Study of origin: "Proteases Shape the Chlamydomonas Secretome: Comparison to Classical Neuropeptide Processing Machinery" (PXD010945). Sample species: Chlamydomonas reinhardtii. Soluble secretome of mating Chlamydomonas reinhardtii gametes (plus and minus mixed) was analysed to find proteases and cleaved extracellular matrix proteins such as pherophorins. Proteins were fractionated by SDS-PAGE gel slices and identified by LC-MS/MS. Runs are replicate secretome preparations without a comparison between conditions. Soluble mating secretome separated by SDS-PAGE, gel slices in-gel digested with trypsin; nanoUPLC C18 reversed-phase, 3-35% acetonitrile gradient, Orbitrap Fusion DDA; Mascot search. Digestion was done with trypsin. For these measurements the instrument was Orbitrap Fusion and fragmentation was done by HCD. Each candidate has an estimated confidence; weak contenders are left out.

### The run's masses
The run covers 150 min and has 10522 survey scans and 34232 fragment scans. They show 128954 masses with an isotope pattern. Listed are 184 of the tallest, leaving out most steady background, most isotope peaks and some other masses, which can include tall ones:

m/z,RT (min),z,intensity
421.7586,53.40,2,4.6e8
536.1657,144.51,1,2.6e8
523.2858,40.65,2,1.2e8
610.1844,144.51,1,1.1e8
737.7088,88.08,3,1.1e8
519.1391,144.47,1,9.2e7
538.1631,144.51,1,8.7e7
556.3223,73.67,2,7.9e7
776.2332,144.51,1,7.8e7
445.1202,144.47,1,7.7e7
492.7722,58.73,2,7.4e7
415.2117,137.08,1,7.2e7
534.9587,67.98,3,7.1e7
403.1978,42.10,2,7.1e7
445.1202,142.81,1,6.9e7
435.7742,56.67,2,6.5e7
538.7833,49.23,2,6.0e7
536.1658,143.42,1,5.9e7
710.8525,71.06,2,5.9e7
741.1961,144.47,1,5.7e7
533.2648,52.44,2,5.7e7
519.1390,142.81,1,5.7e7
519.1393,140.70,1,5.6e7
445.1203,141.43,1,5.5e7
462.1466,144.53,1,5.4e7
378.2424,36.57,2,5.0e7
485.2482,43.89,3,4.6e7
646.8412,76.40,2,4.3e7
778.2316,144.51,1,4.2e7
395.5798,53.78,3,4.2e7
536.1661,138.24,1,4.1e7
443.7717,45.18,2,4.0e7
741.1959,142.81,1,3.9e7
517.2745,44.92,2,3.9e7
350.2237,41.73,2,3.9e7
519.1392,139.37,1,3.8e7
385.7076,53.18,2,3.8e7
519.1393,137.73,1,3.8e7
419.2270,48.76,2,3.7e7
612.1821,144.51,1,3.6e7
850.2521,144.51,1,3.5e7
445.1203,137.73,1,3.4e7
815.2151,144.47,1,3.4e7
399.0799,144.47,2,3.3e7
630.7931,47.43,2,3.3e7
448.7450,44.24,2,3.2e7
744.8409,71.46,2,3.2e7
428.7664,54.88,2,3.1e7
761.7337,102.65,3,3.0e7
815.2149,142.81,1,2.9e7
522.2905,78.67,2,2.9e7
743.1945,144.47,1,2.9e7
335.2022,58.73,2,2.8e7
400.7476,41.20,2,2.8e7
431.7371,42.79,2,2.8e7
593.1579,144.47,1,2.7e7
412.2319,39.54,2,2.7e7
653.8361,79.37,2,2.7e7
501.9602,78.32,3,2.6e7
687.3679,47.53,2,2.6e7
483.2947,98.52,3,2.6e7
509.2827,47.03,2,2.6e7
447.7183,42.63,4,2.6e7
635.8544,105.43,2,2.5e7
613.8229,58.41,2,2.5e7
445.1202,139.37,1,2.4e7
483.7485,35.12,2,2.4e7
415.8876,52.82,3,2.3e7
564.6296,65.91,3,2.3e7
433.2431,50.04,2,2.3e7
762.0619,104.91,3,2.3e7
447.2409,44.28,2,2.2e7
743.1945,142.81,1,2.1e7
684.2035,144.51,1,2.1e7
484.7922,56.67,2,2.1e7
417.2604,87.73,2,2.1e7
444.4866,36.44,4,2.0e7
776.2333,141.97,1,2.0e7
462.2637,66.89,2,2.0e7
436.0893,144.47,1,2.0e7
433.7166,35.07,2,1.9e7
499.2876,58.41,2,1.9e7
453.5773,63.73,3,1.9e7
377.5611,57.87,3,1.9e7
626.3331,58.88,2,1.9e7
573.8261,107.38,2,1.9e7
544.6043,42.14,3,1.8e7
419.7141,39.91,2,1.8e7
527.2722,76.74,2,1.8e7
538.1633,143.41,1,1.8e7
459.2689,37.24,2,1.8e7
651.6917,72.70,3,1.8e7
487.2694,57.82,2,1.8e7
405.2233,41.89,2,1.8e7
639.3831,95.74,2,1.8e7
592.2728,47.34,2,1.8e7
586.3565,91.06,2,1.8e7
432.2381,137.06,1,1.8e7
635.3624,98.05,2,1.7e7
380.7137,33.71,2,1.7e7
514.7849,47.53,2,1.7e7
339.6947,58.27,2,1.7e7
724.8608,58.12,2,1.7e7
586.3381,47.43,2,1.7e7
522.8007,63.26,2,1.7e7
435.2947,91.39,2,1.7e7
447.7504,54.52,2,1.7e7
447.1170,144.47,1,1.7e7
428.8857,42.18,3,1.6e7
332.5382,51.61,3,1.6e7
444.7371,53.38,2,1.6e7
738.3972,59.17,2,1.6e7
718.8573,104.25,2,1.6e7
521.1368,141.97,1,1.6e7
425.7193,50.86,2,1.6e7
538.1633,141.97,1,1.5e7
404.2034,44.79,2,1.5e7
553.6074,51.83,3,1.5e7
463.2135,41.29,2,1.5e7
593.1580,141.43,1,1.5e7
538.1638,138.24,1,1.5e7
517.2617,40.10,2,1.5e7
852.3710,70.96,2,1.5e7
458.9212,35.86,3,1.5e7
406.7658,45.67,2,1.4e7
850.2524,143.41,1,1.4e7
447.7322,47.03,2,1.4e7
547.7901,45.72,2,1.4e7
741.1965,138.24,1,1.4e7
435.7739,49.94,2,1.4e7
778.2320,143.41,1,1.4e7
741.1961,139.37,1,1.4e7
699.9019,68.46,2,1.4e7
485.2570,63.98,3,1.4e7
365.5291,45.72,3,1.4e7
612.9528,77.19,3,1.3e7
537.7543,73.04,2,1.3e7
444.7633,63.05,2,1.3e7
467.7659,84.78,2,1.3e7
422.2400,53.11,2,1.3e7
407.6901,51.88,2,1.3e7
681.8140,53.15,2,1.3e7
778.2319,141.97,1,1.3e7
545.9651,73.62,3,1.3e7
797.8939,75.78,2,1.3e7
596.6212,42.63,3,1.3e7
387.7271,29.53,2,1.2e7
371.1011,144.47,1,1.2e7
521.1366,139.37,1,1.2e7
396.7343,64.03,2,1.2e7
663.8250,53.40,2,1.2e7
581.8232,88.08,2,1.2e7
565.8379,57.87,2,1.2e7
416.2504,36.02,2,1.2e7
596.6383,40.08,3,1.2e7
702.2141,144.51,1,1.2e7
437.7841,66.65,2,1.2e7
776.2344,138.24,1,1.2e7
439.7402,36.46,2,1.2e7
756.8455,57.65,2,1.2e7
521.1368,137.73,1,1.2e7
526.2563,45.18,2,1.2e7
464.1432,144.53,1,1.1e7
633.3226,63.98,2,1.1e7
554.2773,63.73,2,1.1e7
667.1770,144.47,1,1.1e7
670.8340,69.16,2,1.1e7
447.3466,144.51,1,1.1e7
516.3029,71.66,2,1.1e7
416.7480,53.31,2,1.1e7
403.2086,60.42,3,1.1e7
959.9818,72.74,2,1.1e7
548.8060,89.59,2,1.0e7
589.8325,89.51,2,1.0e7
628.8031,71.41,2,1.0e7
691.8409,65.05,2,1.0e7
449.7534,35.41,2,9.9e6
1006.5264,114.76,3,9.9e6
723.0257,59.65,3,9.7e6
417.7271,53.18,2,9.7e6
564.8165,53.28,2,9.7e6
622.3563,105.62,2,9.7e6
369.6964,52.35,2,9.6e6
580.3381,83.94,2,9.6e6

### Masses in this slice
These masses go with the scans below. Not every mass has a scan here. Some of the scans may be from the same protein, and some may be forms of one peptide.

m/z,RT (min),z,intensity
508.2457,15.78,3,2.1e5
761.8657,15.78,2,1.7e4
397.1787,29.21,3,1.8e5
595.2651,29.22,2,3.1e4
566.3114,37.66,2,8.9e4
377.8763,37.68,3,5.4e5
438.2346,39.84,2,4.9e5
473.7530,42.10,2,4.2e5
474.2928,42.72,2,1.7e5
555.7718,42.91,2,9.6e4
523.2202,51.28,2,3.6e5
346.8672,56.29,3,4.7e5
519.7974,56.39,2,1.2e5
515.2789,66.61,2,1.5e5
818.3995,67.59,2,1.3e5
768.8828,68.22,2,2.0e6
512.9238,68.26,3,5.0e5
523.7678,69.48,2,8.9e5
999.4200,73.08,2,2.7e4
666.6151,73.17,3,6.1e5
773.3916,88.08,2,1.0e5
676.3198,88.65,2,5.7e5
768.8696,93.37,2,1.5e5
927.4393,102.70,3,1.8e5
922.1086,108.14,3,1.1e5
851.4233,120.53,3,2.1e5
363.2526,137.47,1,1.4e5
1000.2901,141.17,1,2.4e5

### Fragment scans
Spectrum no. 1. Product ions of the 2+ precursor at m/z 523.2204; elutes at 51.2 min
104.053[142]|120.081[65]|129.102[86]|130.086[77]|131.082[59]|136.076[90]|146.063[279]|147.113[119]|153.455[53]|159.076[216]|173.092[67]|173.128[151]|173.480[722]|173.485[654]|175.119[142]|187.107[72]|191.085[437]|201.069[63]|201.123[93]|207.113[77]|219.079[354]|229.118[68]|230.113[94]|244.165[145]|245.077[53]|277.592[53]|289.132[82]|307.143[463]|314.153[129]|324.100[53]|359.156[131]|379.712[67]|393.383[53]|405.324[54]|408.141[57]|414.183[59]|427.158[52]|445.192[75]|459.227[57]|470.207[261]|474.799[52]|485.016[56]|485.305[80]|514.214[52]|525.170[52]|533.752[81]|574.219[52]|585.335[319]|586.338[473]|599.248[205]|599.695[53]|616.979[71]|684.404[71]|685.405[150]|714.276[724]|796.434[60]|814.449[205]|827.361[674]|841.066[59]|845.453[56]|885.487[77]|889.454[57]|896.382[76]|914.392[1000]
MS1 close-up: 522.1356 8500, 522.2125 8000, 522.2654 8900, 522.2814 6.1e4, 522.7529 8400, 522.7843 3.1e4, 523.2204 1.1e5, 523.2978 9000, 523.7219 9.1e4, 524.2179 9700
Candidates, best first: {"MSLDEYC[Carbamidomethyl]K": "secure"}
From: Carbamoyl phosphate synthase arginine-specific small chain (CHLRE_06g308500v5, A8IMN5)
Annotated peaks: 104.053 = Imm-M, 129.102 = y(1)-H2O, 130.086 = y(1)-NH3, 136.076 = Imm-Y, 147.113 = y(1), 173.128 = int(SL-CO), 191.085 = a(2), 201.069 = b(2)-H2O, 201.123 = int(SL), 219.079 = b(2), 229.118 = int(LD), 245.077 = int(DE), 289.132 = y(2)-H2O, 307.143 = y(2), 314.153 = b(3)-H2O, 324.100 = int(YC[Carbamidomethyl]), 408.141 = int(DEY), 414.183 = y(6) 2+, 445.192 = int(SLDE), 470.207 = y(3), 514.214 = precursor-H2O 2+, 599.248 = y(4), 714.276 = y(5), 827.361 = y(6), 896.382 = y(7)-H2O, 914.392 = y(7)
Further peaks fit a co-eluting peptide: TGAEVPALER (2+), giving 159.076 = b(2), 175.119 = y(1), 230.113 = b(3), 359.156 = b(4), 585.335 = y(5), 684.404 = y(6)

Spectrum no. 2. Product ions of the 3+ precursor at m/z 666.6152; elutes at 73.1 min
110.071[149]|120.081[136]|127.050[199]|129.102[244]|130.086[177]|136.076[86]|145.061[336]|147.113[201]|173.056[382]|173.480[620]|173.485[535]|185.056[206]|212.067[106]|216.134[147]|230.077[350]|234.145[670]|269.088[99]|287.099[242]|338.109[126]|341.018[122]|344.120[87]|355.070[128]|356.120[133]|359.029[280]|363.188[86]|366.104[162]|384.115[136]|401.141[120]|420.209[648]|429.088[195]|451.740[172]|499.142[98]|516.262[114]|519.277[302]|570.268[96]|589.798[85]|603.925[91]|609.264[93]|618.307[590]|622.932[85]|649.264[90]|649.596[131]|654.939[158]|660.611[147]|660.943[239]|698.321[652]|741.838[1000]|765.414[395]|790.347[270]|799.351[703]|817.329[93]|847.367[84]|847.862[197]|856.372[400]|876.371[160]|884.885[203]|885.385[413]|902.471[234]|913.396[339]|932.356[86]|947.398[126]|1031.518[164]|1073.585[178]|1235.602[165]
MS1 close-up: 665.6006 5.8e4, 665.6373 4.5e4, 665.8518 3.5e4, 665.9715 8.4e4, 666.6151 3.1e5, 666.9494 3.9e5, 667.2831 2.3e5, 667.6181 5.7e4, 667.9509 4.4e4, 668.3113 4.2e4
Candidates, best first: {"DGGGNDSC[Carbamidomethyl]GFEHVFVGESK": "secure"}
From: EndoU domain-containing protein (CHLRE_14g631900v5, A8IUR4)
Annotated peaks: 110.071 = Imm-H, 120.081 = Imm-F, 129.102 = y(1)-H2O, 130.086 = y(1)-NH3, 145.061 = a(2), 147.113 = y(1), 173.056 = b(2), 212.067 = b(3)-H2O, 216.134 = y(2)-H2O, 230.077 = b(3), 234.145 = y(2), 269.088 = b(4)-H2O, 287.099 = b(4), 344.120 = int(GGND), 363.188 = y(3), 384.115 = b(5)-NH3, 401.141 = b(5), 420.209 = y(4), 451.740 = y(8) 2+, 499.142 = b(6)-NH3, 516.262 = y(9) 2+, 519.277 = y(5), 589.798 = y(10) 2+, 609.264 = y(17) 3+, 618.307 = y(11) 2+, 660.611 = precursor-H2O 3+, 660.943 = precursor-NH3 3+, 698.321 = y(12) 2+, 741.838 = y(13) 2+, 765.414 = y(7), 790.347 = y(14)-H2O 2+, 799.351 = y(14) 2+, 847.367 = y(15)-H2O 2+, 847.862 = y(15)-NH3 2+, 856.372 = y(15) 2+, 876.371 = y(16)-NH3 2+, 884.885 = y(16) 2+, 885.385 = y(16) 2+ iso1, 902.471 = y(8), 913.396 = y(17) 2+, 1031.518 = y(9), 1235.602 = y(11)

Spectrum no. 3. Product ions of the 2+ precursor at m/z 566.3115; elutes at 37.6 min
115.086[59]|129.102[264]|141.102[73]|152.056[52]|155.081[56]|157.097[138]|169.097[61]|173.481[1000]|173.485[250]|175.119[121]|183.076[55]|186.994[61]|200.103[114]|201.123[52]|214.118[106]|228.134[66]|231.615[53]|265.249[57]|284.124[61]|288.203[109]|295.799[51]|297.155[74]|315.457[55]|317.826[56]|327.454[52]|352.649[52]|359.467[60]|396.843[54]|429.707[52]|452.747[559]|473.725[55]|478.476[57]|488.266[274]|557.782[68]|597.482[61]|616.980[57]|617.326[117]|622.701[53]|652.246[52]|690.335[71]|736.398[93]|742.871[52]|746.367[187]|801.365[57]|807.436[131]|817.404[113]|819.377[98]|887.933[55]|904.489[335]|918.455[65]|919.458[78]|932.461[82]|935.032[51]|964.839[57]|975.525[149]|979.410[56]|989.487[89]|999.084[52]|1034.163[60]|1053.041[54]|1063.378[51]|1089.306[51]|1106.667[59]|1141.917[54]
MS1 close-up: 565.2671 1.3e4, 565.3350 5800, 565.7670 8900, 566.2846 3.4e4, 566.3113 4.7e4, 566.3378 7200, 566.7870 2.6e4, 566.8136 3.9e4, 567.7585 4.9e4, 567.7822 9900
Candidates, best first: {"GVAPADAAGFKK": "probable"}
From: EndoU domain-containing protein (CHLRE_14g631900v5, A8IUR4)
Annotated peaks: 129.102 = a(2), 157.097 = b(2), 200.103 = int(AAG), 228.134 = b(3), 284.124 = int(PAD), 452.747 = y(9) 2+, 488.266 = y(10) 2+, 736.398 = y(7), 807.436 = y(8), 904.489 = y(9), 975.525 = y(10)

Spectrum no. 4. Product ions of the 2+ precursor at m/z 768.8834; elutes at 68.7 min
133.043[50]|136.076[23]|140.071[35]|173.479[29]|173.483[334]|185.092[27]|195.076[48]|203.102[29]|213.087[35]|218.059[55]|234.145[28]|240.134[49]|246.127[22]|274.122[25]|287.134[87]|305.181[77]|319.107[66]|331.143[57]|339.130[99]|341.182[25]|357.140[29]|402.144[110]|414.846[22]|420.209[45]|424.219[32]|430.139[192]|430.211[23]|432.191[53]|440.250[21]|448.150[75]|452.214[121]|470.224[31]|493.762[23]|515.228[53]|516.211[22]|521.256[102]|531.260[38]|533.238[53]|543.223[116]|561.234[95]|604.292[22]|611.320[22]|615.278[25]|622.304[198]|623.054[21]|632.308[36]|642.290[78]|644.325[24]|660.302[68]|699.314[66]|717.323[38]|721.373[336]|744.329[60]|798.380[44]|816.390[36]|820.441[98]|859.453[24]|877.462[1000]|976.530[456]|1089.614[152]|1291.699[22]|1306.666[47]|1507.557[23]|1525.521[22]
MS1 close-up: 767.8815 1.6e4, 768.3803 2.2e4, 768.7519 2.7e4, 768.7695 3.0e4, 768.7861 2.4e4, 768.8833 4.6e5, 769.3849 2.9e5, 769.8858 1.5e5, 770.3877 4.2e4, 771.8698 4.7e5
Candidates, best first: {"ETGC[Carbamidomethyl]LVGVVTTDASK": "secure"}
From: Carbamoyl phosphate synthase arginine-specific small chain (CHLRE_06g308500v5, A8IMN5)
Annotated peaks: 133.043 = Imm-C(cam), 203.102 = a(2), 213.087 = b(2)-H2O, 218.059 = int(GC[Carbamidomethyl]), 234.145 = y(2), 246.127 = int(C[Carbamidomethyl]L-CO), 274.122 = int(C[Carbamidomethyl]L), 305.181 = y(3), 319.107 = int(TGC[Carbamidomethyl]), 331.143 = int(GC[Carbamidomethyl]L), 420.209 = y(4), 430.139 = b(4)-H2O, 430.211 = int(GC[Carbamidomethyl]LV), 432.191 = int(TGC[Carbamidomethyl]L), 448.150 = b(4), 521.256 = y(5), 533.238 = a(5), 543.223 = b(5)-H2O, 561.234 = b(5), 604.292 = y(6)-H2O, 622.304 = y(6), 632.308 = a(6), 642.290 = b(6)-H2O, 660.302 = b(6), 699.314 = b(7)-H2O, 717.323 = b(7), 721.373 = y(7), 798.380 = b(8)-H2O, 816.390 = b(8), 820.441 = y(8), 859.453 = y(9)-H2O, 877.462 = y(9), 976.530 = y(10), 1089.614 = y(11), 1306.666 = y(13)

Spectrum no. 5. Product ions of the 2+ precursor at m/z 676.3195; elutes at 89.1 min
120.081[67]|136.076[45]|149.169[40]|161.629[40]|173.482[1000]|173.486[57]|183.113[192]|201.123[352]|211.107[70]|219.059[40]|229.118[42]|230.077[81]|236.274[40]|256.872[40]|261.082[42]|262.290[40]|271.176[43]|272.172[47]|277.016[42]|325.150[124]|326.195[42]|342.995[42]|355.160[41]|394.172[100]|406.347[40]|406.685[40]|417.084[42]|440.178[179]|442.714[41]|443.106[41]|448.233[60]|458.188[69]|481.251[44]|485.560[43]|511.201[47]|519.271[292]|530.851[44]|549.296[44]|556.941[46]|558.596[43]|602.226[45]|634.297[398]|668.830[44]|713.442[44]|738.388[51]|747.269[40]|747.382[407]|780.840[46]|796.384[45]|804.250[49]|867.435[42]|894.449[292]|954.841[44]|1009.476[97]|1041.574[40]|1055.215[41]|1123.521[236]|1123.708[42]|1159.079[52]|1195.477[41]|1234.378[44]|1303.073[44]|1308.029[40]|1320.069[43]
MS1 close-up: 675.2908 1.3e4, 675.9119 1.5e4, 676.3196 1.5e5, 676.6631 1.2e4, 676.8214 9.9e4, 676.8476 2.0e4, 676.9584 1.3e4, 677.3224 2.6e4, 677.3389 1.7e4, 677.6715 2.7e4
Candidates, best first: {"EVNDFLDAC[Carbamidomethyl]LR": "secure"}
From: EndoU domain-containing protein (CHLRE_14g631900v5, A8IUR4)
Annotated peaks: 120.081 = Imm-F, 201.123 = a(2), 211.107 = b(2)-H2O, 229.118 = b(2), 230.077 = int(ND), 271.176 = y(2)-NH3, 325.150 = b(3)-H2O, 440.178 = b(4)-H2O, 448.233 = y(3), 458.188 = b(4), 519.271 = y(4), 634.297 = y(5), 747.382 = y(6), 894.449 = y(7), 1009.476 = y(8), 1123.521 = y(9)

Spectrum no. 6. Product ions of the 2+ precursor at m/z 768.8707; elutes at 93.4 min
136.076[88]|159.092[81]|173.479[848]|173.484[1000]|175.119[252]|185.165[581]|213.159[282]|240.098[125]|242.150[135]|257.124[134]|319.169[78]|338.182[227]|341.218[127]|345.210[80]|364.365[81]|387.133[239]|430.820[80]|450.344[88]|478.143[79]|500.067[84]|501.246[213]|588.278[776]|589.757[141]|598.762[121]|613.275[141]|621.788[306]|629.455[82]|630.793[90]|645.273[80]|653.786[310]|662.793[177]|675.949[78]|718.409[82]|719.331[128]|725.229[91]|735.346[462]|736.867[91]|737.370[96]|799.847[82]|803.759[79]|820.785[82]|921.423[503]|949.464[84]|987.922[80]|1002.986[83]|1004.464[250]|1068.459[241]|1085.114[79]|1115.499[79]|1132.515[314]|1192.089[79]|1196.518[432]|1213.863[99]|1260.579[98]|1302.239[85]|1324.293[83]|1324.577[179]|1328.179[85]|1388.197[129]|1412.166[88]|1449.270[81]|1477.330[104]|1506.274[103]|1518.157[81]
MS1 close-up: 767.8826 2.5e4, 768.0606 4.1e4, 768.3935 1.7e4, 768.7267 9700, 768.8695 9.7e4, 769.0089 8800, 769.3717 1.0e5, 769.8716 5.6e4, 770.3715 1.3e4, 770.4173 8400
Candidates, best first: {"VLQQM[Oxidation]WFSYYR": "secure"}
From: EndoU domain-containing protein (CHLRE_14g631900v5, A8IUR4)
Annotated peaks: 136.076 = Imm-Y, 159.092 = Imm-W, 175.119 = y(1), 185.165 = a(2), 213.159 = b(2), 242.150 = int(LQ), 257.124 = int(QQ), 338.182 = y(2), 341.218 = b(3), 501.246 = y(3), 588.278 = y(4), 589.757 = y(8)-H2O 2+, 598.762 = y(8) 2+, 630.793 = y(9)-CH4SO 2+, 653.786 = y(9)-H2O 2+, 662.793 = y(9) 2+, 719.331 = y(10) 2+, 735.346 = y(5), 736.867 = precursor-CH4SO 2+, 737.370 = precursor-CH4SO 2+ iso1, 921.423 = y(6), 949.464 = b(7), 1004.464 = y(7)-CH4SO, 1068.459 = y(7), 1132.515 = y(8)-CH4SO, 1196.518 = y(8), 1260.579 = y(9)-CH4SO, 1324.577 = y(9)

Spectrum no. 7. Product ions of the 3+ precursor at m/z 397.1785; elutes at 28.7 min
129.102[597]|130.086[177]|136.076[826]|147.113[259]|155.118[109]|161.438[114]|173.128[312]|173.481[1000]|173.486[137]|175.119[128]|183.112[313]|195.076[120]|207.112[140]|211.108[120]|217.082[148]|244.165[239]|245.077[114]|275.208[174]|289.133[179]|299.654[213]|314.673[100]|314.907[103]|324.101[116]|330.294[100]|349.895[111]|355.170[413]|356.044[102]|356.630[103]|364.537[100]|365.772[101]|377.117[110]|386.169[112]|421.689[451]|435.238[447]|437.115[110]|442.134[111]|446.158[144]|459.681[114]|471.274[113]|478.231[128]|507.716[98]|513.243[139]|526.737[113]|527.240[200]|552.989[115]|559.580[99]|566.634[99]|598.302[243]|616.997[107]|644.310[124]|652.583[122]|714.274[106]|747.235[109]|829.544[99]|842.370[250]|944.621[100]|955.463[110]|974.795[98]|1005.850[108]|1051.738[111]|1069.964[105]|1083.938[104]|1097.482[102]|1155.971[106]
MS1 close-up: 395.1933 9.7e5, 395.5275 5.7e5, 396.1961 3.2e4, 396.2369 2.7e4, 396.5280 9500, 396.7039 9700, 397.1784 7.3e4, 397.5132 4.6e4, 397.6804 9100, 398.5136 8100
Candidates, best first: {"M[Oxidation]SLDEYC[Carbamidomethyl]KK": "secure"}
From: Carbamoyl phosphate synthase arginine-specific small chain (CHLRE_06g308500v5, A8IMN5)
Annotated peaks: 129.102 = y(1)-H2O, 130.086 = y(1)-NH3, 136.076 = Imm-Y, 147.113 = y(1), 275.208 = y(2), 299.654 = y(4) 2+, 355.170 = y(5)-H2O 2+, 421.689 = y(6) 2+, 435.238 = y(3), 478.231 = y(7) 2+, 598.302 = y(4), 842.370 = y(6), 955.463 = y(7)

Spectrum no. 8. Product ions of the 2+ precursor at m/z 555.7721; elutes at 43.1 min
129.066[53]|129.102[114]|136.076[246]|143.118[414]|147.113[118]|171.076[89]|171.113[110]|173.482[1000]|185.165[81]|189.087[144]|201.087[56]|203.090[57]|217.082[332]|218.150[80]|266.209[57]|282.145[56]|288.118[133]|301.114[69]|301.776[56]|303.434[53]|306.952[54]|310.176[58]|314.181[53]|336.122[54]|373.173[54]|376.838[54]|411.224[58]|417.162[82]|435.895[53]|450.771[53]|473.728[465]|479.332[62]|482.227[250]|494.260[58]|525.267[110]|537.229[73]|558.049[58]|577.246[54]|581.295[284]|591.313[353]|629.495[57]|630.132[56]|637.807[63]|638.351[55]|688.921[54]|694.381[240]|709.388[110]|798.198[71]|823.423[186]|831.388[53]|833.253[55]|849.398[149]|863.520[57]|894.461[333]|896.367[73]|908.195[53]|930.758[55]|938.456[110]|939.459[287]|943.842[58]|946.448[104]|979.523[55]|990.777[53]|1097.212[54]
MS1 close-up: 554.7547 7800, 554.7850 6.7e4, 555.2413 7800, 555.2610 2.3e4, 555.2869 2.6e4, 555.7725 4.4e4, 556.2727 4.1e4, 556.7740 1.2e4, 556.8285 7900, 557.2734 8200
Candidates, best first: {"TDAELVTM[Dioxidation]AK": "probable"}
From: Carbamoyl phosphate synthase arginine-specific small chain (CHLRE_06g308500v5, A8IMN5)
Annotated peaks: 129.102 = y(1)-H2O, 147.113 = y(1), 189.087 = a(2), 217.082 = b(2), 218.150 = y(2), 282.145 = y(5)-H2O 2+, 288.118 = b(3), 336.122 = int(TM[Dioxidation]A), 417.162 = b(4), 482.227 = y(4), 581.295 = y(5), 694.381 = y(6), 823.423 = y(7), 894.461 = y(8)

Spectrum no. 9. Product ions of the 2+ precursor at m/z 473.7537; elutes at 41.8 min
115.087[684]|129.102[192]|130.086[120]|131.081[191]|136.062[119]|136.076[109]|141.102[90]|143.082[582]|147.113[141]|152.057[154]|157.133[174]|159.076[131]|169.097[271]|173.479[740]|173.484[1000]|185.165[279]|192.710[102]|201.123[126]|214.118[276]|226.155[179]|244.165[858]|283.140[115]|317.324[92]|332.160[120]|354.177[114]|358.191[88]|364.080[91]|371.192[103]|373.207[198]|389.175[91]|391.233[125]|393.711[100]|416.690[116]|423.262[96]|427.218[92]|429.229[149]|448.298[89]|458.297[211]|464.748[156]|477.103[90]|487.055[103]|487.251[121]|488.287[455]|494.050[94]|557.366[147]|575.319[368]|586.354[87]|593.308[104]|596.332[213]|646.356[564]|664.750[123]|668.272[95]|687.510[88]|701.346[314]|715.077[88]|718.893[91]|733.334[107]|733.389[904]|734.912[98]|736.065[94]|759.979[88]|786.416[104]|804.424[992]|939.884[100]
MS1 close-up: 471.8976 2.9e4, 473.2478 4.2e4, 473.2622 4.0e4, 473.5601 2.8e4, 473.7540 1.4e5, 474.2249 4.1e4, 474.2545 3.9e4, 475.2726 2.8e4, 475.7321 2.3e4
Candidates, best first: {"AAASASPFPK": "secure"}
From: Carbamoyl phosphate synthase arginine-specific small chain (CHLRE_06g308500v5, A8IMN5)
Annotated peaks: 115.087 = a(2), 129.102 = y(1)-H2O, 130.086 = y(1)-NH3, 131.081 = int(AS-CO), 143.082 = b(2), 147.113 = y(1), 159.076 = int(AS), 214.118 = b(3), 226.155 = y(2)-H2O, 244.165 = y(2), 283.140 = b(4)-H2O, 332.160 = int(SPF), 354.177 = b(5)-H2O, 358.191 = y(7)-H2O 2+, 391.233 = y(3), 393.711 = y(8)-H2O 2+, 429.229 = y(9)-H2O 2+, 464.748 = precursor-H2O 2+, 488.287 = y(4), 575.319 = y(5), 646.356 = y(6), 733.389 = y(7), 786.416 = y(8)-H2O, 804.424 = y(8)

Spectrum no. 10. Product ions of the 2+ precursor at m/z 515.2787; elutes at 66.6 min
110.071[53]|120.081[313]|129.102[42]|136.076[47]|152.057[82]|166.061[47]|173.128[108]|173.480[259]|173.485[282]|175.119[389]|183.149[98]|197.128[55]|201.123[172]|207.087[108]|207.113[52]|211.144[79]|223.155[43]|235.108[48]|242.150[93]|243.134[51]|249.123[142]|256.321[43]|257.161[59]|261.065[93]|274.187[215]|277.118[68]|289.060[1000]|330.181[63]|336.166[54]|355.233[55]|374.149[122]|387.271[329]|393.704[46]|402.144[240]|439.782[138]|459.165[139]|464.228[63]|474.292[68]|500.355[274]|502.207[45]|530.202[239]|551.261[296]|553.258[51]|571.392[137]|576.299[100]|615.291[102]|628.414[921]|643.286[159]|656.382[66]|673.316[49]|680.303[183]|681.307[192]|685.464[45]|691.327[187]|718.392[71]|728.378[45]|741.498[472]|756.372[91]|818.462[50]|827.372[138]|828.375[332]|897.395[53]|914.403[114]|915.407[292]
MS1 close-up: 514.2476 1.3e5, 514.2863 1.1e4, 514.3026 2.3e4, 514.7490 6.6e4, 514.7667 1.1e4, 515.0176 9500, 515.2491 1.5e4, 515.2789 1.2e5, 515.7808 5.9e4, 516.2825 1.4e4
Candidates, best first: {"C[Trioxidation]HLGAIIVR": "probable"}
From: Carbamoyl phosphate synthase arginine-specific small chain (CHLRE_06g308500v5, A8IMN5)
Annotated peaks: 110.071 = Imm-H, 175.119 = y(1), 242.150 = int(LGA), 257.161 = y(2)-NH3, 261.065 = a(2), 274.187 = y(2), 289.060 = b(2), 355.233 = int(LGAI), 374.149 = a(3), 387.271 = y(3), 402.144 = b(3), 439.782 = y(8) 2+, 459.165 = b(4), 500.355 = y(4), 502.207 = a(5), 530.202 = b(5), 571.392 = y(5), 615.291 = a(6), 628.414 = y(6), 643.286 = b(6), 728.378 = a(7), 741.498 = y(7), 756.372 = b(7)

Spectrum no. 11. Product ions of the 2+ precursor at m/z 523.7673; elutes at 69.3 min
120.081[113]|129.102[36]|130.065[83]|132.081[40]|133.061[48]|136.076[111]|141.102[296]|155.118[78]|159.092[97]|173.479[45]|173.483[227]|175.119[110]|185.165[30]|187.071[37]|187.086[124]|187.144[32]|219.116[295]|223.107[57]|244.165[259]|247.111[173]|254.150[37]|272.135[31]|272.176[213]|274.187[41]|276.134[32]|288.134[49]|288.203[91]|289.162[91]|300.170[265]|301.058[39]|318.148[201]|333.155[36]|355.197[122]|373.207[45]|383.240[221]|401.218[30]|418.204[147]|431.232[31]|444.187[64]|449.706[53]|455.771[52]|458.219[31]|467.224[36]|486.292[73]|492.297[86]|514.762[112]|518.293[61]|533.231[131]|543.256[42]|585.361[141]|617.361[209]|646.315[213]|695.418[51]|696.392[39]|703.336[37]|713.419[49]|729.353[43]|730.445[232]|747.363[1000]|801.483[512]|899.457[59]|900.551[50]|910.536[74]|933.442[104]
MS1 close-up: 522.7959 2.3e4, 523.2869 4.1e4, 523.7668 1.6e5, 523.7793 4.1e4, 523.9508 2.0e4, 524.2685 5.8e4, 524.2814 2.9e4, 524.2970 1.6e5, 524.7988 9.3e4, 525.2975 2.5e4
Candidates, best first: {"LWTLDENR": "secure"}
From: EndoU domain-containing protein (CHLRE_14g631900v5, A8IUR4)
Annotated peaks: 159.092 = Imm-W, 175.119 = y(1), 272.135 = y(2)-NH3, 272.176 = a(2), 289.162 = y(2), 300.170 = b(2), 401.218 = b(3), 418.204 = y(3), 458.219 = y(7)-H2O 2+, 467.224 = y(7) 2+, 514.762 = precursor-H2O 2+, 533.231 = y(4), 646.315 = y(5), 729.353 = y(6)-H2O, 747.363 = y(6), 933.442 = y(7)
Further peaks fit a co-eluting peptide: EGFQVLEPK (2+), giving 187.071 = b(2), 244.165 = y(2), 373.207 = y(3), 486.292 = y(4), 585.361 = y(5), 713.419 = y(6)

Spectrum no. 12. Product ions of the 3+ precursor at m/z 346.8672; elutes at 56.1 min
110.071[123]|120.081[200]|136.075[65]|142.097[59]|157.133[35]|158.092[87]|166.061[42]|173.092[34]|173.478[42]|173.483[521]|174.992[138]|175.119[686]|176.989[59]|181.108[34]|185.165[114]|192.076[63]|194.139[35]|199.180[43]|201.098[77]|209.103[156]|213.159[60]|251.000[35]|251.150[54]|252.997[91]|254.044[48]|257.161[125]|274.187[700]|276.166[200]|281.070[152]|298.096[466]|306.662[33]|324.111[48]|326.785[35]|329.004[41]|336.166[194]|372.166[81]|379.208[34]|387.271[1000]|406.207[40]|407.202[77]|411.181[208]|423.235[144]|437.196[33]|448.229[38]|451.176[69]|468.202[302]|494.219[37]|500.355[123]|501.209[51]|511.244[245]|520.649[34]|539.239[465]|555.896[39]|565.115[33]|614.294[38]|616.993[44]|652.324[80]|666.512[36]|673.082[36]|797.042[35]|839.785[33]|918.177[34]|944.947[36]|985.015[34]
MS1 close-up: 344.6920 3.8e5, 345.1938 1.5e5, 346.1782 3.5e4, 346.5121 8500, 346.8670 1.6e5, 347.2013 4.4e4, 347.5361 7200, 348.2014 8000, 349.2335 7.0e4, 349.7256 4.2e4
Compared with scan 10, the neutral mass is about 9.04 Da heavier. Recurring here: scan 10's y(1), y(2), y(3) and y(4). Moved by the same mass: that scan's b(2) to 298.096, b(3) to 411.181, b(4) to 468.202, b(5) to 539.239, b(6) to 652.324.
Candidates, best first: {"C[Carbamidomethyl]HLGAIIVR": "secure"}
From: Carbamoyl phosphate synthase arginine-specific small chain (CHLRE_06g308500v5, A8IMN5)
Annotated peaks: 110.071 = Imm-H, 158.092 = y(1)-NH3, 175.119 = y(1), 185.165 = int(IV-CO), 194.139 = y(3) 2+, 213.159 = int(IV), 251.150 = int(HL), 257.161 = y(2)-NH3, 274.187 = y(2), 298.096 = b(2), 379.208 = int(HLGA), 387.271 = y(3), 411.181 = b(3), 468.202 = b(4), 500.355 = y(4), 511.244 = a(5), 539.239 = b(5), 652.324 = b(6)

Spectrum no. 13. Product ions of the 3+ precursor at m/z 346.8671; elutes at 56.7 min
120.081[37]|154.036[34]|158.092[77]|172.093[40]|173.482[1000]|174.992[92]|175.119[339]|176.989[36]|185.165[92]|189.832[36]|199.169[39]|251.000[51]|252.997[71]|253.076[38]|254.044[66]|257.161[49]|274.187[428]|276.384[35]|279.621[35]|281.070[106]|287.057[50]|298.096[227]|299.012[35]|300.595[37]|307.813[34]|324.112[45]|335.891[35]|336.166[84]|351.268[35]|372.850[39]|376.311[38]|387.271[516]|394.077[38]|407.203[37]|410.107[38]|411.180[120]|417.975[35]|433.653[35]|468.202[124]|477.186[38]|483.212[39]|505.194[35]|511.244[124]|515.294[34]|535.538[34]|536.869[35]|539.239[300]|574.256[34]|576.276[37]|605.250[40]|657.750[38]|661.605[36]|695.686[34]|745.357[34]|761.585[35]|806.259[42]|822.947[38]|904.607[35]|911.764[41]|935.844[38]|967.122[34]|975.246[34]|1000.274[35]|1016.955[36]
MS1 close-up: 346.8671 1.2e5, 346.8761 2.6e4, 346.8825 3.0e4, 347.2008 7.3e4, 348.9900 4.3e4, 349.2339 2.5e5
Same precursor as scan 12. The peaks in common include scan 12's b(2), b(3), b(4), b(5), y(1), y(2) and y(3).
Candidates, best first: {"C[Carbamidomethyl]HLGAIIVR": "secure"}
From: Carbamoyl phosphate synthase arginine-specific small chain (CHLRE_06g308500v5, A8IMN5)
Annotated peaks: 158.092 = y(1)-NH3, 175.119 = y(1), 257.161 = y(2)-NH3, 274.187 = y(2), 298.096 = b(2), 387.271 = y(3), 411.180 = b(3), 468.202 = b(4), 511.244 = a(5), 539.239 = b(5)

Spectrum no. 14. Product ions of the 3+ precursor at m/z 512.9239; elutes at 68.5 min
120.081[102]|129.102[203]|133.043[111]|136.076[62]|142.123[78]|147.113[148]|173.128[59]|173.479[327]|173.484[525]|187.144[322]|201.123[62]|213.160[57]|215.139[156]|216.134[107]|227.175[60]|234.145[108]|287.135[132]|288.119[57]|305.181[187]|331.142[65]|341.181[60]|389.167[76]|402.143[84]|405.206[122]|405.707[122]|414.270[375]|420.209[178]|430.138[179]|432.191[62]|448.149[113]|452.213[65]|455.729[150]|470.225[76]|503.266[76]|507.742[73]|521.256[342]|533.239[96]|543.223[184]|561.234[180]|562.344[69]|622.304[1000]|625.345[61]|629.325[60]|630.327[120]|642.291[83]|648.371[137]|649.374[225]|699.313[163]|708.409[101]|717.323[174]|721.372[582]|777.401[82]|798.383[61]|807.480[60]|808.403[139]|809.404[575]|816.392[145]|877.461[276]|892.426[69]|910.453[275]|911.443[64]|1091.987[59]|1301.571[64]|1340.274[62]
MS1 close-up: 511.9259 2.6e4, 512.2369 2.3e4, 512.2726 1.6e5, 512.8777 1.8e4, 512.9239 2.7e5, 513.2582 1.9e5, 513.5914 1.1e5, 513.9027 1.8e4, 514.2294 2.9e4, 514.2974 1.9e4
Same neutral mass as scan 4, at another charge and at about the same time. Shared peaks include that scan's b(8), y(2), y(3), y(4), y(5), y(6), y(7) and y(9).
Candidates, best first: {"ETGC[Carbamidomethyl]LVGVVTTDASK": "secure"}
From: Carbamoyl phosphate synthase arginine-specific small chain (CHLRE_06g308500v5, A8IMN5)
Annotated peaks: 129.102 = y(1)-H2O, 133.043 = Imm-C(cam), 147.113 = y(1), 173.128 = int(VT-CO), 201.123 = int(VT), 213.160 = int(LV), 216.134 = y(2)-H2O, 234.145 = y(2), 288.119 = b(3), 305.181 = y(3), 331.142 = int(GC[Carbamidomethyl]L), 389.167 = int(TTDA), 420.209 = y(4), 430.138 = b(4)-H2O, 432.191 = int(TGC[Carbamidomethyl]L), 448.149 = b(4), 521.256 = y(5), 533.239 = a(5), 543.223 = b(5)-H2O, 561.234 = b(5), 622.304 = y(6), 642.291 = b(6)-H2O, 699.313 = b(7)-H2O, 717.323 = b(7), 721.372 = y(7), 798.383 = b(8)-H2O, 816.392 = b(8), 877.461 = y(9)

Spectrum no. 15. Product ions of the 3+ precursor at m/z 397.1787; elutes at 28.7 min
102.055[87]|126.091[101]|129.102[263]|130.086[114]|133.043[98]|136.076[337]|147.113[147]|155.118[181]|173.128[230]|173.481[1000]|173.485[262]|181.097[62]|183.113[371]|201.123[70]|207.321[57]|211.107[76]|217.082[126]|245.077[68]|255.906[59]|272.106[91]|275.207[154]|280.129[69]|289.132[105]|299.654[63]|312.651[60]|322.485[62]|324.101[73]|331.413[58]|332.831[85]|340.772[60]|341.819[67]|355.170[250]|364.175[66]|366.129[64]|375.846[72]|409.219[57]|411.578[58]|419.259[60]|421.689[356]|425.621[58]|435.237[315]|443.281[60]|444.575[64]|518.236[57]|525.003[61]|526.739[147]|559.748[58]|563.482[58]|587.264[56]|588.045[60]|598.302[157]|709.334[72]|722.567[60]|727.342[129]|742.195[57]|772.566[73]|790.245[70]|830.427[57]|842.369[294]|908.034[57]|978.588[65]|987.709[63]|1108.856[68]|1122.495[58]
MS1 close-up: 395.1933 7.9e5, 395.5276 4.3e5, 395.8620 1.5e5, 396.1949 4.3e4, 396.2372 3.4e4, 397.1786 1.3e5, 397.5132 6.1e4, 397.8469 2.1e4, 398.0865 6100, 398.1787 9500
The same precursor as scan 7 and at about the same time. The peaks in common include that scan's y(1), y(2), y(3), y(4), y(4) 2+, y(6) and y(6) 2+.
Candidates, best first: {"M[Oxidation]SLDEYC[Carbamidomethyl]KK": "secure"}
From: Carbamoyl phosphate synthase arginine-specific small chain (CHLRE_06g308500v5, A8IMN5)
Annotated peaks: 102.055 = Imm-E, 129.102 = y(1)-H2O, 130.086 = y(1)-NH3, 133.043 = Imm-C(cam), 136.076 = Imm-Y, 147.113 = y(1), 275.207 = y(2), 299.654 = y(4) 2+, 355.170 = y(5)-H2O 2+, 364.175 = y(5) 2+, 375.846 = precursor-CH4SO 3+, 421.689 = y(6) 2+, 435.237 = y(3), 598.302 = y(4), 709.334 = y(5)-H2O, 727.342 = y(5), 842.369 = y(6)

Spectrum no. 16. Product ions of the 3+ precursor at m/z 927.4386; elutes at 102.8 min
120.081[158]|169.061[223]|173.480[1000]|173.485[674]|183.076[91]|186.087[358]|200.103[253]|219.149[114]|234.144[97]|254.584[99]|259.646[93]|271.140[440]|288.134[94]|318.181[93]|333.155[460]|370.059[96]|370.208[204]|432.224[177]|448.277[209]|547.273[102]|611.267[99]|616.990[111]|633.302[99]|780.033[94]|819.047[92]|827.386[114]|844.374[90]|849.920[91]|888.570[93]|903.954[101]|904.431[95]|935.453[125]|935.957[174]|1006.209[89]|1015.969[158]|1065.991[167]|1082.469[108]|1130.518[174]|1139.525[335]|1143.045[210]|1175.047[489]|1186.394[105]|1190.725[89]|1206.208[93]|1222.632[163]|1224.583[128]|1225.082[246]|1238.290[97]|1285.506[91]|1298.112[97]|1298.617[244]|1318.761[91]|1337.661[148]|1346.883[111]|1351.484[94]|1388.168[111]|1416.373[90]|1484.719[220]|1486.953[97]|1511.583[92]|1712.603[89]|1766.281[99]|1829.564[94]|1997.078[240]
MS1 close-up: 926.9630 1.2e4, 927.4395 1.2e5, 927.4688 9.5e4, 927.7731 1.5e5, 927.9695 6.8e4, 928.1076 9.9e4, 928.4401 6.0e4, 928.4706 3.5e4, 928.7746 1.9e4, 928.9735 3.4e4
Candidates, best first: {"GQFVAFTC[Carbamidomethyl]PHIGNVGINLEDM[Oxidation]ESTK": "probable"}
From: Carbamoyl phosphate synthase arginine-specific small chain (CHLRE_06g308500v5, A8IMN5)
Annotated peaks: 120.081 = Imm-F, 169.061 = b(2)-NH3, 186.087 = b(2), 318.181 = int(FVA), 333.155 = b(3), 432.224 = b(4), 547.273 = y(5)-CH4SO, 611.267 = y(5), 633.302 = b(6)-NH3, 849.920 = b(16) 2+, 935.453 = y(17) 2+, 935.957 = y(17) 2+ iso1, 1065.991 = y(19) 2+, 1082.469 = y(9), 1130.518 = y(20)-H2O 2+, 1139.525 = y(20) 2+, 1143.045 = y(21)-CH4SO 2+, 1175.047 = y(21) 2+, 1224.583 = y(22) 2+, 1225.082 = y(22) 2+ iso1, 1298.112 = y(23) 2+, 1298.617 = y(23) 2+ iso1
Further peaks fit a co-eluting peptide: AQAVFDQEFQEITLSK (2+), giving 200.103 = b(2), 234.144 = y(2), 271.140 = b(3), 370.208 = b(4), 448.277 = y(4), 1222.632 = y(10), 1337.661 = y(11), 1484.719 = y(12)

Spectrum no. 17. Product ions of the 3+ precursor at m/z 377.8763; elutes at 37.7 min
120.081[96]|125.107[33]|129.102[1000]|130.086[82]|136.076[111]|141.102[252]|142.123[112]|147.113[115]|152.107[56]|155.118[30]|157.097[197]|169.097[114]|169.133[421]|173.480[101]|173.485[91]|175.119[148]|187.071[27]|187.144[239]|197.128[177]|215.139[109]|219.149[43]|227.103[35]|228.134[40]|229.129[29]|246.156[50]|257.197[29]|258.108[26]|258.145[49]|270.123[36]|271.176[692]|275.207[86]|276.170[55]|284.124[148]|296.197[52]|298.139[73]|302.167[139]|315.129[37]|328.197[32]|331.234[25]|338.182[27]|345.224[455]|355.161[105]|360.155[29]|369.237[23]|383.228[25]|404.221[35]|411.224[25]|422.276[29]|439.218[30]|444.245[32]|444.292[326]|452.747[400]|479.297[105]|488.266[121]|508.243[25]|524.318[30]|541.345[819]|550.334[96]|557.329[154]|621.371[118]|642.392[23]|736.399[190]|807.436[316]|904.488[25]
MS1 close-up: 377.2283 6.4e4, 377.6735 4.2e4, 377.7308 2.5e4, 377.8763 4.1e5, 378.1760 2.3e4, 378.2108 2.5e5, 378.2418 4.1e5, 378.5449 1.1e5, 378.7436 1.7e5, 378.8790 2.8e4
The same neutral mass as scan 3, in a different charge state and at about the same time. The peaks in common include scan 3's b(2), b(3), y(7), y(8), y(9), y(9) 2+ and y(10) 2+.
Candidates, best first: {"GVAPADAAGFKK": "secure"}
From: EndoU domain-containing protein (CHLRE_14g631900v5, A8IUR4)
Annotated peaks: 120.081 = Imm-F, 129.102 = a(2), 130.086 = y(1)-NH3, 147.113 = y(1), 157.097 = b(2), 228.134 = b(3), 257.197 = y(2)-H2O, 258.108 = int(ADA), 275.207 = y(2), 284.124 = int(PAD), 302.167 = y(9) 3+, 315.129 = int(DAAG), 355.161 = int(APAD), 404.221 = y(8) 2+, 422.276 = y(3), 452.747 = y(9) 2+, 479.297 = y(4), 488.266 = y(10) 2+, 550.334 = y(5), 621.371 = y(6), 736.399 = y(7), 807.436 = y(8), 904.488 = y(9)

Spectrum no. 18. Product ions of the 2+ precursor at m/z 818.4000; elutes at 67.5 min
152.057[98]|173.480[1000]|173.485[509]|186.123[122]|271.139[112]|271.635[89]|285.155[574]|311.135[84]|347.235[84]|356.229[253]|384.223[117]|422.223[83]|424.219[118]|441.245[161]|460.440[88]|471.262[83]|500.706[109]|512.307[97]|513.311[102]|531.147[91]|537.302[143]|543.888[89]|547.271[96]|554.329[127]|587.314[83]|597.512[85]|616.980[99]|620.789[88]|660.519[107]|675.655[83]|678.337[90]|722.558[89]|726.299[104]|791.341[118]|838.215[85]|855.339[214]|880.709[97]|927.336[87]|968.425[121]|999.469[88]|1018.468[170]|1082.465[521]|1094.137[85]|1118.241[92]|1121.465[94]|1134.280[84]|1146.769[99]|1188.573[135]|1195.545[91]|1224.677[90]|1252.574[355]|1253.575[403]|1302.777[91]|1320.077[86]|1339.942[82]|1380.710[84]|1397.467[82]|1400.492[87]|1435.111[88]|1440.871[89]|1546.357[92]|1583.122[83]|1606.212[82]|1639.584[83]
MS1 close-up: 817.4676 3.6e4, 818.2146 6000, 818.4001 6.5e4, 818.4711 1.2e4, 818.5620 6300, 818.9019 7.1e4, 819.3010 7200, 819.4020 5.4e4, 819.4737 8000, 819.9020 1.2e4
Candidates, best first: {"IGNVGINLEDM[Oxidation]ESTK": "secure"}
From: Carbamoyl phosphate synthase arginine-specific small chain (CHLRE_06g308500v5, A8IMN5)
Annotated peaks: 271.139 = int(GNV), 285.155 = b(3), 356.229 = a(4), 384.223 = b(4), 424.219 = b(5)-NH3, 441.245 = b(5), 537.302 = b(6)-NH3, 547.271 = y(5)-CH4SO, 554.329 = b(6), 726.299 = y(6), 791.341 = y(7)-CH4SO, 855.339 = y(7), 968.425 = y(8), 1018.468 = y(9)-CH4SO, 1082.465 = y(9), 1188.573 = y(11)-CH4SO, 1195.545 = y(10), 1252.574 = y(11), 1253.575 = y(11) iso1

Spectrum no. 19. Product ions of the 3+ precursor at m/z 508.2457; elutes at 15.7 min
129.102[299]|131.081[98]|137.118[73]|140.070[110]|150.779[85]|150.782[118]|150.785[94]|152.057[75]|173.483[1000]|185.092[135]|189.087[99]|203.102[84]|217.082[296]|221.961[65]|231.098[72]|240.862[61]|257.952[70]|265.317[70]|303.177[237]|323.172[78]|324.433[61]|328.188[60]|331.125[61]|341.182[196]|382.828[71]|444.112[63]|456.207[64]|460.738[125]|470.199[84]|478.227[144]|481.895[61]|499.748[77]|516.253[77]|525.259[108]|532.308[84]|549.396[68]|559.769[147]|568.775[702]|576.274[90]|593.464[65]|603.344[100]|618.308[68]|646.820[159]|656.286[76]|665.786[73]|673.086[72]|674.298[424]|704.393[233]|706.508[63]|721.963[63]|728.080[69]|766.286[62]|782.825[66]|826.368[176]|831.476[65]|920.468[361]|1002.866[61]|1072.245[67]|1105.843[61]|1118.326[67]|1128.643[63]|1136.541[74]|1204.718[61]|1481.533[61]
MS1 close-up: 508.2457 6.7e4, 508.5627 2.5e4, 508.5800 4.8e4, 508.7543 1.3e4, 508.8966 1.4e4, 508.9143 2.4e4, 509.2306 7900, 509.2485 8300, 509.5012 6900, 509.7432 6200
Candidates, best first: {"ETGVSESETAQEKK": "secure"}
From: EndoU domain-containing protein (CHLRE_14g631900v5, A8IUR4)
Annotated peaks: 129.102 = y(1)-H2O, 203.102 = a(2), 231.098 = b(2), 456.207 = b(5)-H2O, 460.738 = y(8) 2+, 516.253 = y(9)-H2O 2+, 525.259 = y(9) 2+, 532.308 = y(4), 559.769 = y(10)-H2O 2+, 568.775 = y(10) 2+, 603.344 = y(5), 618.308 = y(11) 2+, 646.820 = y(12) 2+, 704.393 = y(6), 920.468 = y(8), 1136.541 = y(10)

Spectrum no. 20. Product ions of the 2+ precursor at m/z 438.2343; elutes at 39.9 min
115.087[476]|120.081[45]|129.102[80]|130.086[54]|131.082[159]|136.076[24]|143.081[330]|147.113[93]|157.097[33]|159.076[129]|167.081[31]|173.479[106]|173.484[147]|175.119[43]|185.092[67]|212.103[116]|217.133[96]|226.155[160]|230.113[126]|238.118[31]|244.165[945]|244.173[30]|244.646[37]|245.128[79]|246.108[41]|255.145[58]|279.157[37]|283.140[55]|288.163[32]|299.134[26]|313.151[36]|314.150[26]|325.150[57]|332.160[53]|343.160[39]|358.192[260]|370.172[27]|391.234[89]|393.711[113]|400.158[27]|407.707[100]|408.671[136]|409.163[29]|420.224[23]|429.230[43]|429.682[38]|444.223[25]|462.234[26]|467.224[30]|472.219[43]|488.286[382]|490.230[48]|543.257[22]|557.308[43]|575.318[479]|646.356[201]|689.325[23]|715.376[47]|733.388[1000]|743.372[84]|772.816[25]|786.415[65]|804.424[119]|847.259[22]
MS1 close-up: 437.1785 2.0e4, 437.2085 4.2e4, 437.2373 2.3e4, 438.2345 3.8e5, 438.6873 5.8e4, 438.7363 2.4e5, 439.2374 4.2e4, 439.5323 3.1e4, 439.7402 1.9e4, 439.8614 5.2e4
Against scan 9, this peptide measures about 71.04 Da lighter. Shared peaks include that scan's y(1), y(2), y(3), y(4), y(5), y(6), y(7) and y(8).
Candidates, best first: {"AASASPFPK": "secure"}
From: Carbamoyl phosphate synthase arginine-specific small chain (CHLRE_06g308500v5, A8IMN5)
Annotated peaks: 115.087 = a(2), 120.081 = Imm-F, 129.102 = y(1)-H2O, 130.086 = y(1)-NH3, 131.082 = int(AS-CO), 143.081 = b(2), 147.113 = y(1), 157.097 = int(SP-CO), 159.076 = int(AS), 167.081 = int(SP-H2O), 185.092 = int(SP), 212.103 = b(3)-H2O, 217.133 = int(PF-CO), 226.155 = y(2)-H2O, 230.113 = b(3), 244.165 = y(2), 244.646 = y(4) 2+, 245.128 = int(PF), 246.108 = int(SAS), 279.157 = y(5)-H2O 2+, 283.140 = b(4)-H2O, 288.163 = y(5) 2+, 314.150 = int(SPF-H2O), 332.160 = int(SPF), 343.160 = int(SASP), 358.192 = y(7)-H2O 2+, 370.172 = b(5)-H2O, 391.234 = y(3), 393.711 = y(8)-H2O 2+, 429.230 = precursor-H2O 2+, 467.224 = b(6)-H2O, 488.286 = y(4), 557.308 = y(5)-H2O, 575.318 = y(5), 646.356 = y(6), 715.376 = y(7)-H2O, 733.388 = y(7), 786.415 = y(8)-H2O, 804.424 = y(8)

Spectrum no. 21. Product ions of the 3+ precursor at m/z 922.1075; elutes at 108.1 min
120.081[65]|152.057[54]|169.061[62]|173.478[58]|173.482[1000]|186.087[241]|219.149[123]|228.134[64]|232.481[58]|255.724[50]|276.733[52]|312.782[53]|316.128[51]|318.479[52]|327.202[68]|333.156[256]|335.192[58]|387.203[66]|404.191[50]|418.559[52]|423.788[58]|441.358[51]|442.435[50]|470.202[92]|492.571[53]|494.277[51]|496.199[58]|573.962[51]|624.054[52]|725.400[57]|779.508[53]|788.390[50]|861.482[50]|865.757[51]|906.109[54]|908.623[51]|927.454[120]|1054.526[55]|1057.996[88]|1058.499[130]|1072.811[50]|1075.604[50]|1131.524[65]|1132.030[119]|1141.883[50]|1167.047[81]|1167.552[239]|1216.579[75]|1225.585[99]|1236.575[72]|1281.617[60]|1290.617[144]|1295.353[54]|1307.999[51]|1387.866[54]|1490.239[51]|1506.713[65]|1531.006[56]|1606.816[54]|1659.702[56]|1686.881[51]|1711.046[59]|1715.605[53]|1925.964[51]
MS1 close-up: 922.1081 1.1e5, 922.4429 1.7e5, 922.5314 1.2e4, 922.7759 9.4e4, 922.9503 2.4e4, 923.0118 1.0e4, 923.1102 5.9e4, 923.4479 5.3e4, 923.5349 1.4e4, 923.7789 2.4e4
Against scan 16, this peptide measures about 15.99 Da lighter. The peaks in common include that scan's b(2) and b(3). Shifted by that mass, divided by the ion's charge: that scan's y(17) 2+ to 927.454, y(19) 2+ to 1057.996, y(20) 2+ to 1131.524, y(21) 2+ to 1167.047, y(22) 2+ to 1216.579.
Candidates, best first: {"GQFVAFTC[Carbamidomethyl]PHIGNVGINLEDMESTK": "probable"}
From: Carbamoyl phosphate synthase arginine-specific small chain (CHLRE_06g308500v5, A8IMN5)
Annotated peaks: 120.081 = Imm-F, 169.061 = b(2)-NH3, 186.087 = b(2), 316.128 = b(3)-NH3, 333.156 = b(3), 335.192 = y(3), 496.199 = int(TC[Carbamidomethyl]PH), 927.454 = y(17) 2+, 1057.996 = y(19) 2+, 1058.499 = y(19) 2+ iso1, 1131.524 = y(20) 2+, 1132.030 = y(20) 2+ iso1, 1167.047 = y(21) 2+, 1216.579 = y(22) 2+, 1236.575 = y(11), 1506.713 = y(14), 1925.964 = b(18)

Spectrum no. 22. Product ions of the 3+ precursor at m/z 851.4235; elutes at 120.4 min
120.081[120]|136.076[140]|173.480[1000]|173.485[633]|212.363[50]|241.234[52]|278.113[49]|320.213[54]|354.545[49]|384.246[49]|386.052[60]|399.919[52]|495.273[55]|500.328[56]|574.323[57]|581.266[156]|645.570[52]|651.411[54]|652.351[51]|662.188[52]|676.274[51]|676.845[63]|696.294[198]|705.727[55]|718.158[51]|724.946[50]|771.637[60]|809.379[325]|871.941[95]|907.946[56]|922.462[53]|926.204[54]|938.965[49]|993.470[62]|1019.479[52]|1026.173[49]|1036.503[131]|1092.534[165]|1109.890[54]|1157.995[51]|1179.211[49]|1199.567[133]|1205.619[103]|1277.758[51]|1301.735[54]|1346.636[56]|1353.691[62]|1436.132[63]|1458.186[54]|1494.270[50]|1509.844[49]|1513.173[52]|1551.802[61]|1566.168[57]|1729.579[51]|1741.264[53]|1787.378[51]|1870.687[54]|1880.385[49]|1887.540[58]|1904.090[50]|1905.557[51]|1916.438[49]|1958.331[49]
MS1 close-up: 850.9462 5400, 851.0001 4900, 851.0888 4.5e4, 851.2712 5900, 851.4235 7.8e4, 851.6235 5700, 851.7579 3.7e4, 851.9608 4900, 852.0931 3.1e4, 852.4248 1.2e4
Candidates, best first: {"DTWTKPTYVIFYNLLDNYER selected as M+1": "probable"}
From: EndoU domain-containing protein (CHLRE_14g631900v5, A8IUR4)
Annotated peaks: 120.081 = Imm-F, 136.076 = Imm-Y, 574.323 = int(PTYVI), 581.266 = y(4), 676.845 = b(11) 2+, 696.294 = y(5), 809.379 = y(6), 871.941 = b(14) 2+, 922.462 = y(7), 993.470 = b(8), 1019.479 = y(8)-NH3, 1036.503 = y(8), 1092.534 = b(9), 1199.567 = y(9), 1205.619 = b(10), 1346.636 = y(10)

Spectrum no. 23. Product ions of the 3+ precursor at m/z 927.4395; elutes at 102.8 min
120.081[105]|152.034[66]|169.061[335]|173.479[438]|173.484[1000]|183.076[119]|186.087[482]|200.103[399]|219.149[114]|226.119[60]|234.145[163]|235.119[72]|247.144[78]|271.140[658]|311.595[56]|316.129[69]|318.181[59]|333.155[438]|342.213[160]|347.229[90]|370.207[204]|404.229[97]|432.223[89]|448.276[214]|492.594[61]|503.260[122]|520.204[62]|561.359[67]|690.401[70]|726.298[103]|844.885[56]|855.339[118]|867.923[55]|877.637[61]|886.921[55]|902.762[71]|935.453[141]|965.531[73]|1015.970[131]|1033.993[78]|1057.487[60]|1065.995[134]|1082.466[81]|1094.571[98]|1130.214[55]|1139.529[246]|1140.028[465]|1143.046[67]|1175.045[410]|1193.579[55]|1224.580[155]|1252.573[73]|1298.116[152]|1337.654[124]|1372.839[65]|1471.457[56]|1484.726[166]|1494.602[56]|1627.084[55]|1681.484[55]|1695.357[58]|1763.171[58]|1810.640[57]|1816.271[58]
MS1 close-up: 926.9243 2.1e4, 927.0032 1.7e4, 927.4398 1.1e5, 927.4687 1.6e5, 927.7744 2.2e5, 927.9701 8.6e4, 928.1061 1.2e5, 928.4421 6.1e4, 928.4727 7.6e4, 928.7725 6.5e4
Same precursor as scan 16 and at about the same time. Recurring here: scan 16's b(4), y(9), y(17) 2+, y(19) 2+, y(20) 2+, y(21) 2+, y(22) 2+ and y(23) 2+.
Candidates, best first: {"GQFVAFTC[Carbamidomethyl]PHIGNVGINLEDM[Oxidation]ESTK": "probable"}
From: Carbamoyl phosphate synthase arginine-specific small chain (CHLRE_06g308500v5, A8IMN5)
Annotated peaks: 120.081 = Imm-F, 169.061 = b(2)-NH3, 186.087 = b(2), 316.129 = b(3)-NH3, 318.181 = int(FVA), 333.155 = b(3), 404.229 = a(4), 432.223 = b(4), 503.260 = b(5), 726.298 = y(6), 855.339 = y(7), 886.921 = y(16) 2+, 935.453 = y(17) 2+, 1033.993 = y(19)-CH4SO 2+, 1057.487 = y(19)-NH3 2+, 1065.995 = y(19) 2+, 1082.466 = y(9), 1139.529 = y(20) 2+, 1140.028 = y(20) 2+ iso1, 1143.046 = y(21)-CH4SO 2+, 1175.045 = y(21) 2+, 1224.580 = y(22) 2+, 1252.573 = y(11), 1298.116 = y(23) 2+
Further peaks fit a co-eluting peptide: AQAVFDQEFQEITLSK (2+), giving 200.103 = b(2), 234.145 = y(2), 271.140 = b(3), 347.229 = y(3), 370.207 = b(4), 448.276 = y(4), 561.359 = y(5), 690.401 = y(6), 965.531 = y(8), 1094.571 = y(9), 1337.654 = y(11), 1484.726 = y(12)

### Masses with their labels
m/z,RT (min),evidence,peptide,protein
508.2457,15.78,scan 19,ETGVSESETAQEKK,EndoU domain-containing protein (A8IUR4)
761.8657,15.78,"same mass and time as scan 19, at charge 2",ETGVSESETAQEKK,EndoU domain-containing protein (A8IUR4)
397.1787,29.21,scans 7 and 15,M[Oxidation]SLDEYC[Carbamidomethyl]KK,Carbamoyl phosphate synthase arginine-specific small chain (A8IMN5)
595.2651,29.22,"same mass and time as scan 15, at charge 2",M[Oxidation]SLDEYC[Carbamidomethyl]KK,Carbamoyl phosphate synthase arginine-specific small chain (A8IMN5)
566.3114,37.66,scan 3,GVAPADAAGFKK,EndoU domain-containing protein (A8IUR4)
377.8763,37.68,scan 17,GVAPADAAGFKK,EndoU domain-containing protein (A8IUR4)
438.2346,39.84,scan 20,AASASPFPK,Carbamoyl phosphate synthase arginine-specific small chain (A8IMN5)
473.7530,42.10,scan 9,AAASASPFPK,Carbamoyl phosphate synthase arginine-specific small chain (A8IMN5)
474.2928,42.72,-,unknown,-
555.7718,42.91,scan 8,TDAELVTM[Dioxidation]AK,Carbamoyl phosphate synthase arginine-specific small chain (A8IMN5)
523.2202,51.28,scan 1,MSLDEYC[Carbamidomethyl]K,Carbamoyl phosphate synthase arginine-specific small chain (A8IMN5)
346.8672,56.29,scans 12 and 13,C[Carbamidomethyl]HLGAIIVR,Carbamoyl phosphate synthase arginine-specific small chain (A8IMN5)
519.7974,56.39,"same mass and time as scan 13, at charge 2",C[Carbamidomethyl]HLGAIIVR,Carbamoyl phosphate synthase arginine-specific small chain (A8IMN5)
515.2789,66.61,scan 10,C[Trioxidation]HLGAIIVR,Carbamoyl phosphate synthase arginine-specific small chain (A8IMN5)
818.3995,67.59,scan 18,IGNVGINLEDM[Oxidation]ESTK,Carbamoyl phosphate synthase arginine-specific small chain (A8IMN5)
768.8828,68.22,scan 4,ETGC[Carbamidomethyl]LVGVVTTDASK,Carbamoyl phosphate synthase arginine-specific small chain (A8IMN5)
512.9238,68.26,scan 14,ETGC[Carbamidomethyl]LVGVVTTDASK,Carbamoyl phosphate synthase arginine-specific small chain (A8IMN5)
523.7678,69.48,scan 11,LWTLDENR,EndoU domain-containing protein (A8IUR4)
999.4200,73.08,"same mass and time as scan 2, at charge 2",DGGGNDSC[Carbamidomethyl]GFEHVFVGESK,EndoU domain-containing protein (A8IUR4)
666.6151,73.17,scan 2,DGGGNDSC[Carbamidomethyl]GFEHVFVGESK,EndoU domain-containing protein (A8IUR4)
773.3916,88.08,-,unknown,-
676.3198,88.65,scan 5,EVNDFLDAC[Carbamidomethyl]LR,EndoU domain-containing protein (A8IUR4)
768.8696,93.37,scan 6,VLQQM[Oxidation]WFSYYR,EndoU domain-containing protein (A8IUR4)
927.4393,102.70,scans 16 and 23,GQFVAFTC[Carbamidomethyl]PHIGNVGINLEDM[Oxidation]ESTK,Carbamoyl phosphate synthase arginine-specific small chain (A8IMN5)
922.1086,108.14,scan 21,GQFVAFTC[Carbamidomethyl]PHIGNVGINLEDMESTK,Carbamoyl phosphate synthase arginine-specific small chain (A8IMN5)
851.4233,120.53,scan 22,DTWTKPTYVIFYNLLDNYER selected as M+1,EndoU domain-containing protein (A8IUR4)
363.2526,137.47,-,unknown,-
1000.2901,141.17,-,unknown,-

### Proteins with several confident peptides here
- Scans 1, 4, 7, 8, 9, 10, 12, 13, 14, 15, 16, 18, 20, 21 and 23: 9 peptides of Carbamoyl phosphate synthase arginine-specific small chain (CHLRE_06g308500v5, A8IMN5). These scans cover residues 71-80, 128-161, 174-182 and 202-226 of its 461 residues.
- Scans 2, 3, 5, 6, 11, 17, 19 and 22: 7 peptides of EndoU domain-containing protein (CHLRE_14g631900v5, A8IUR4). These scans cover residues 19-26, 61-105, 120-142 and 144-162 of its 292 residues.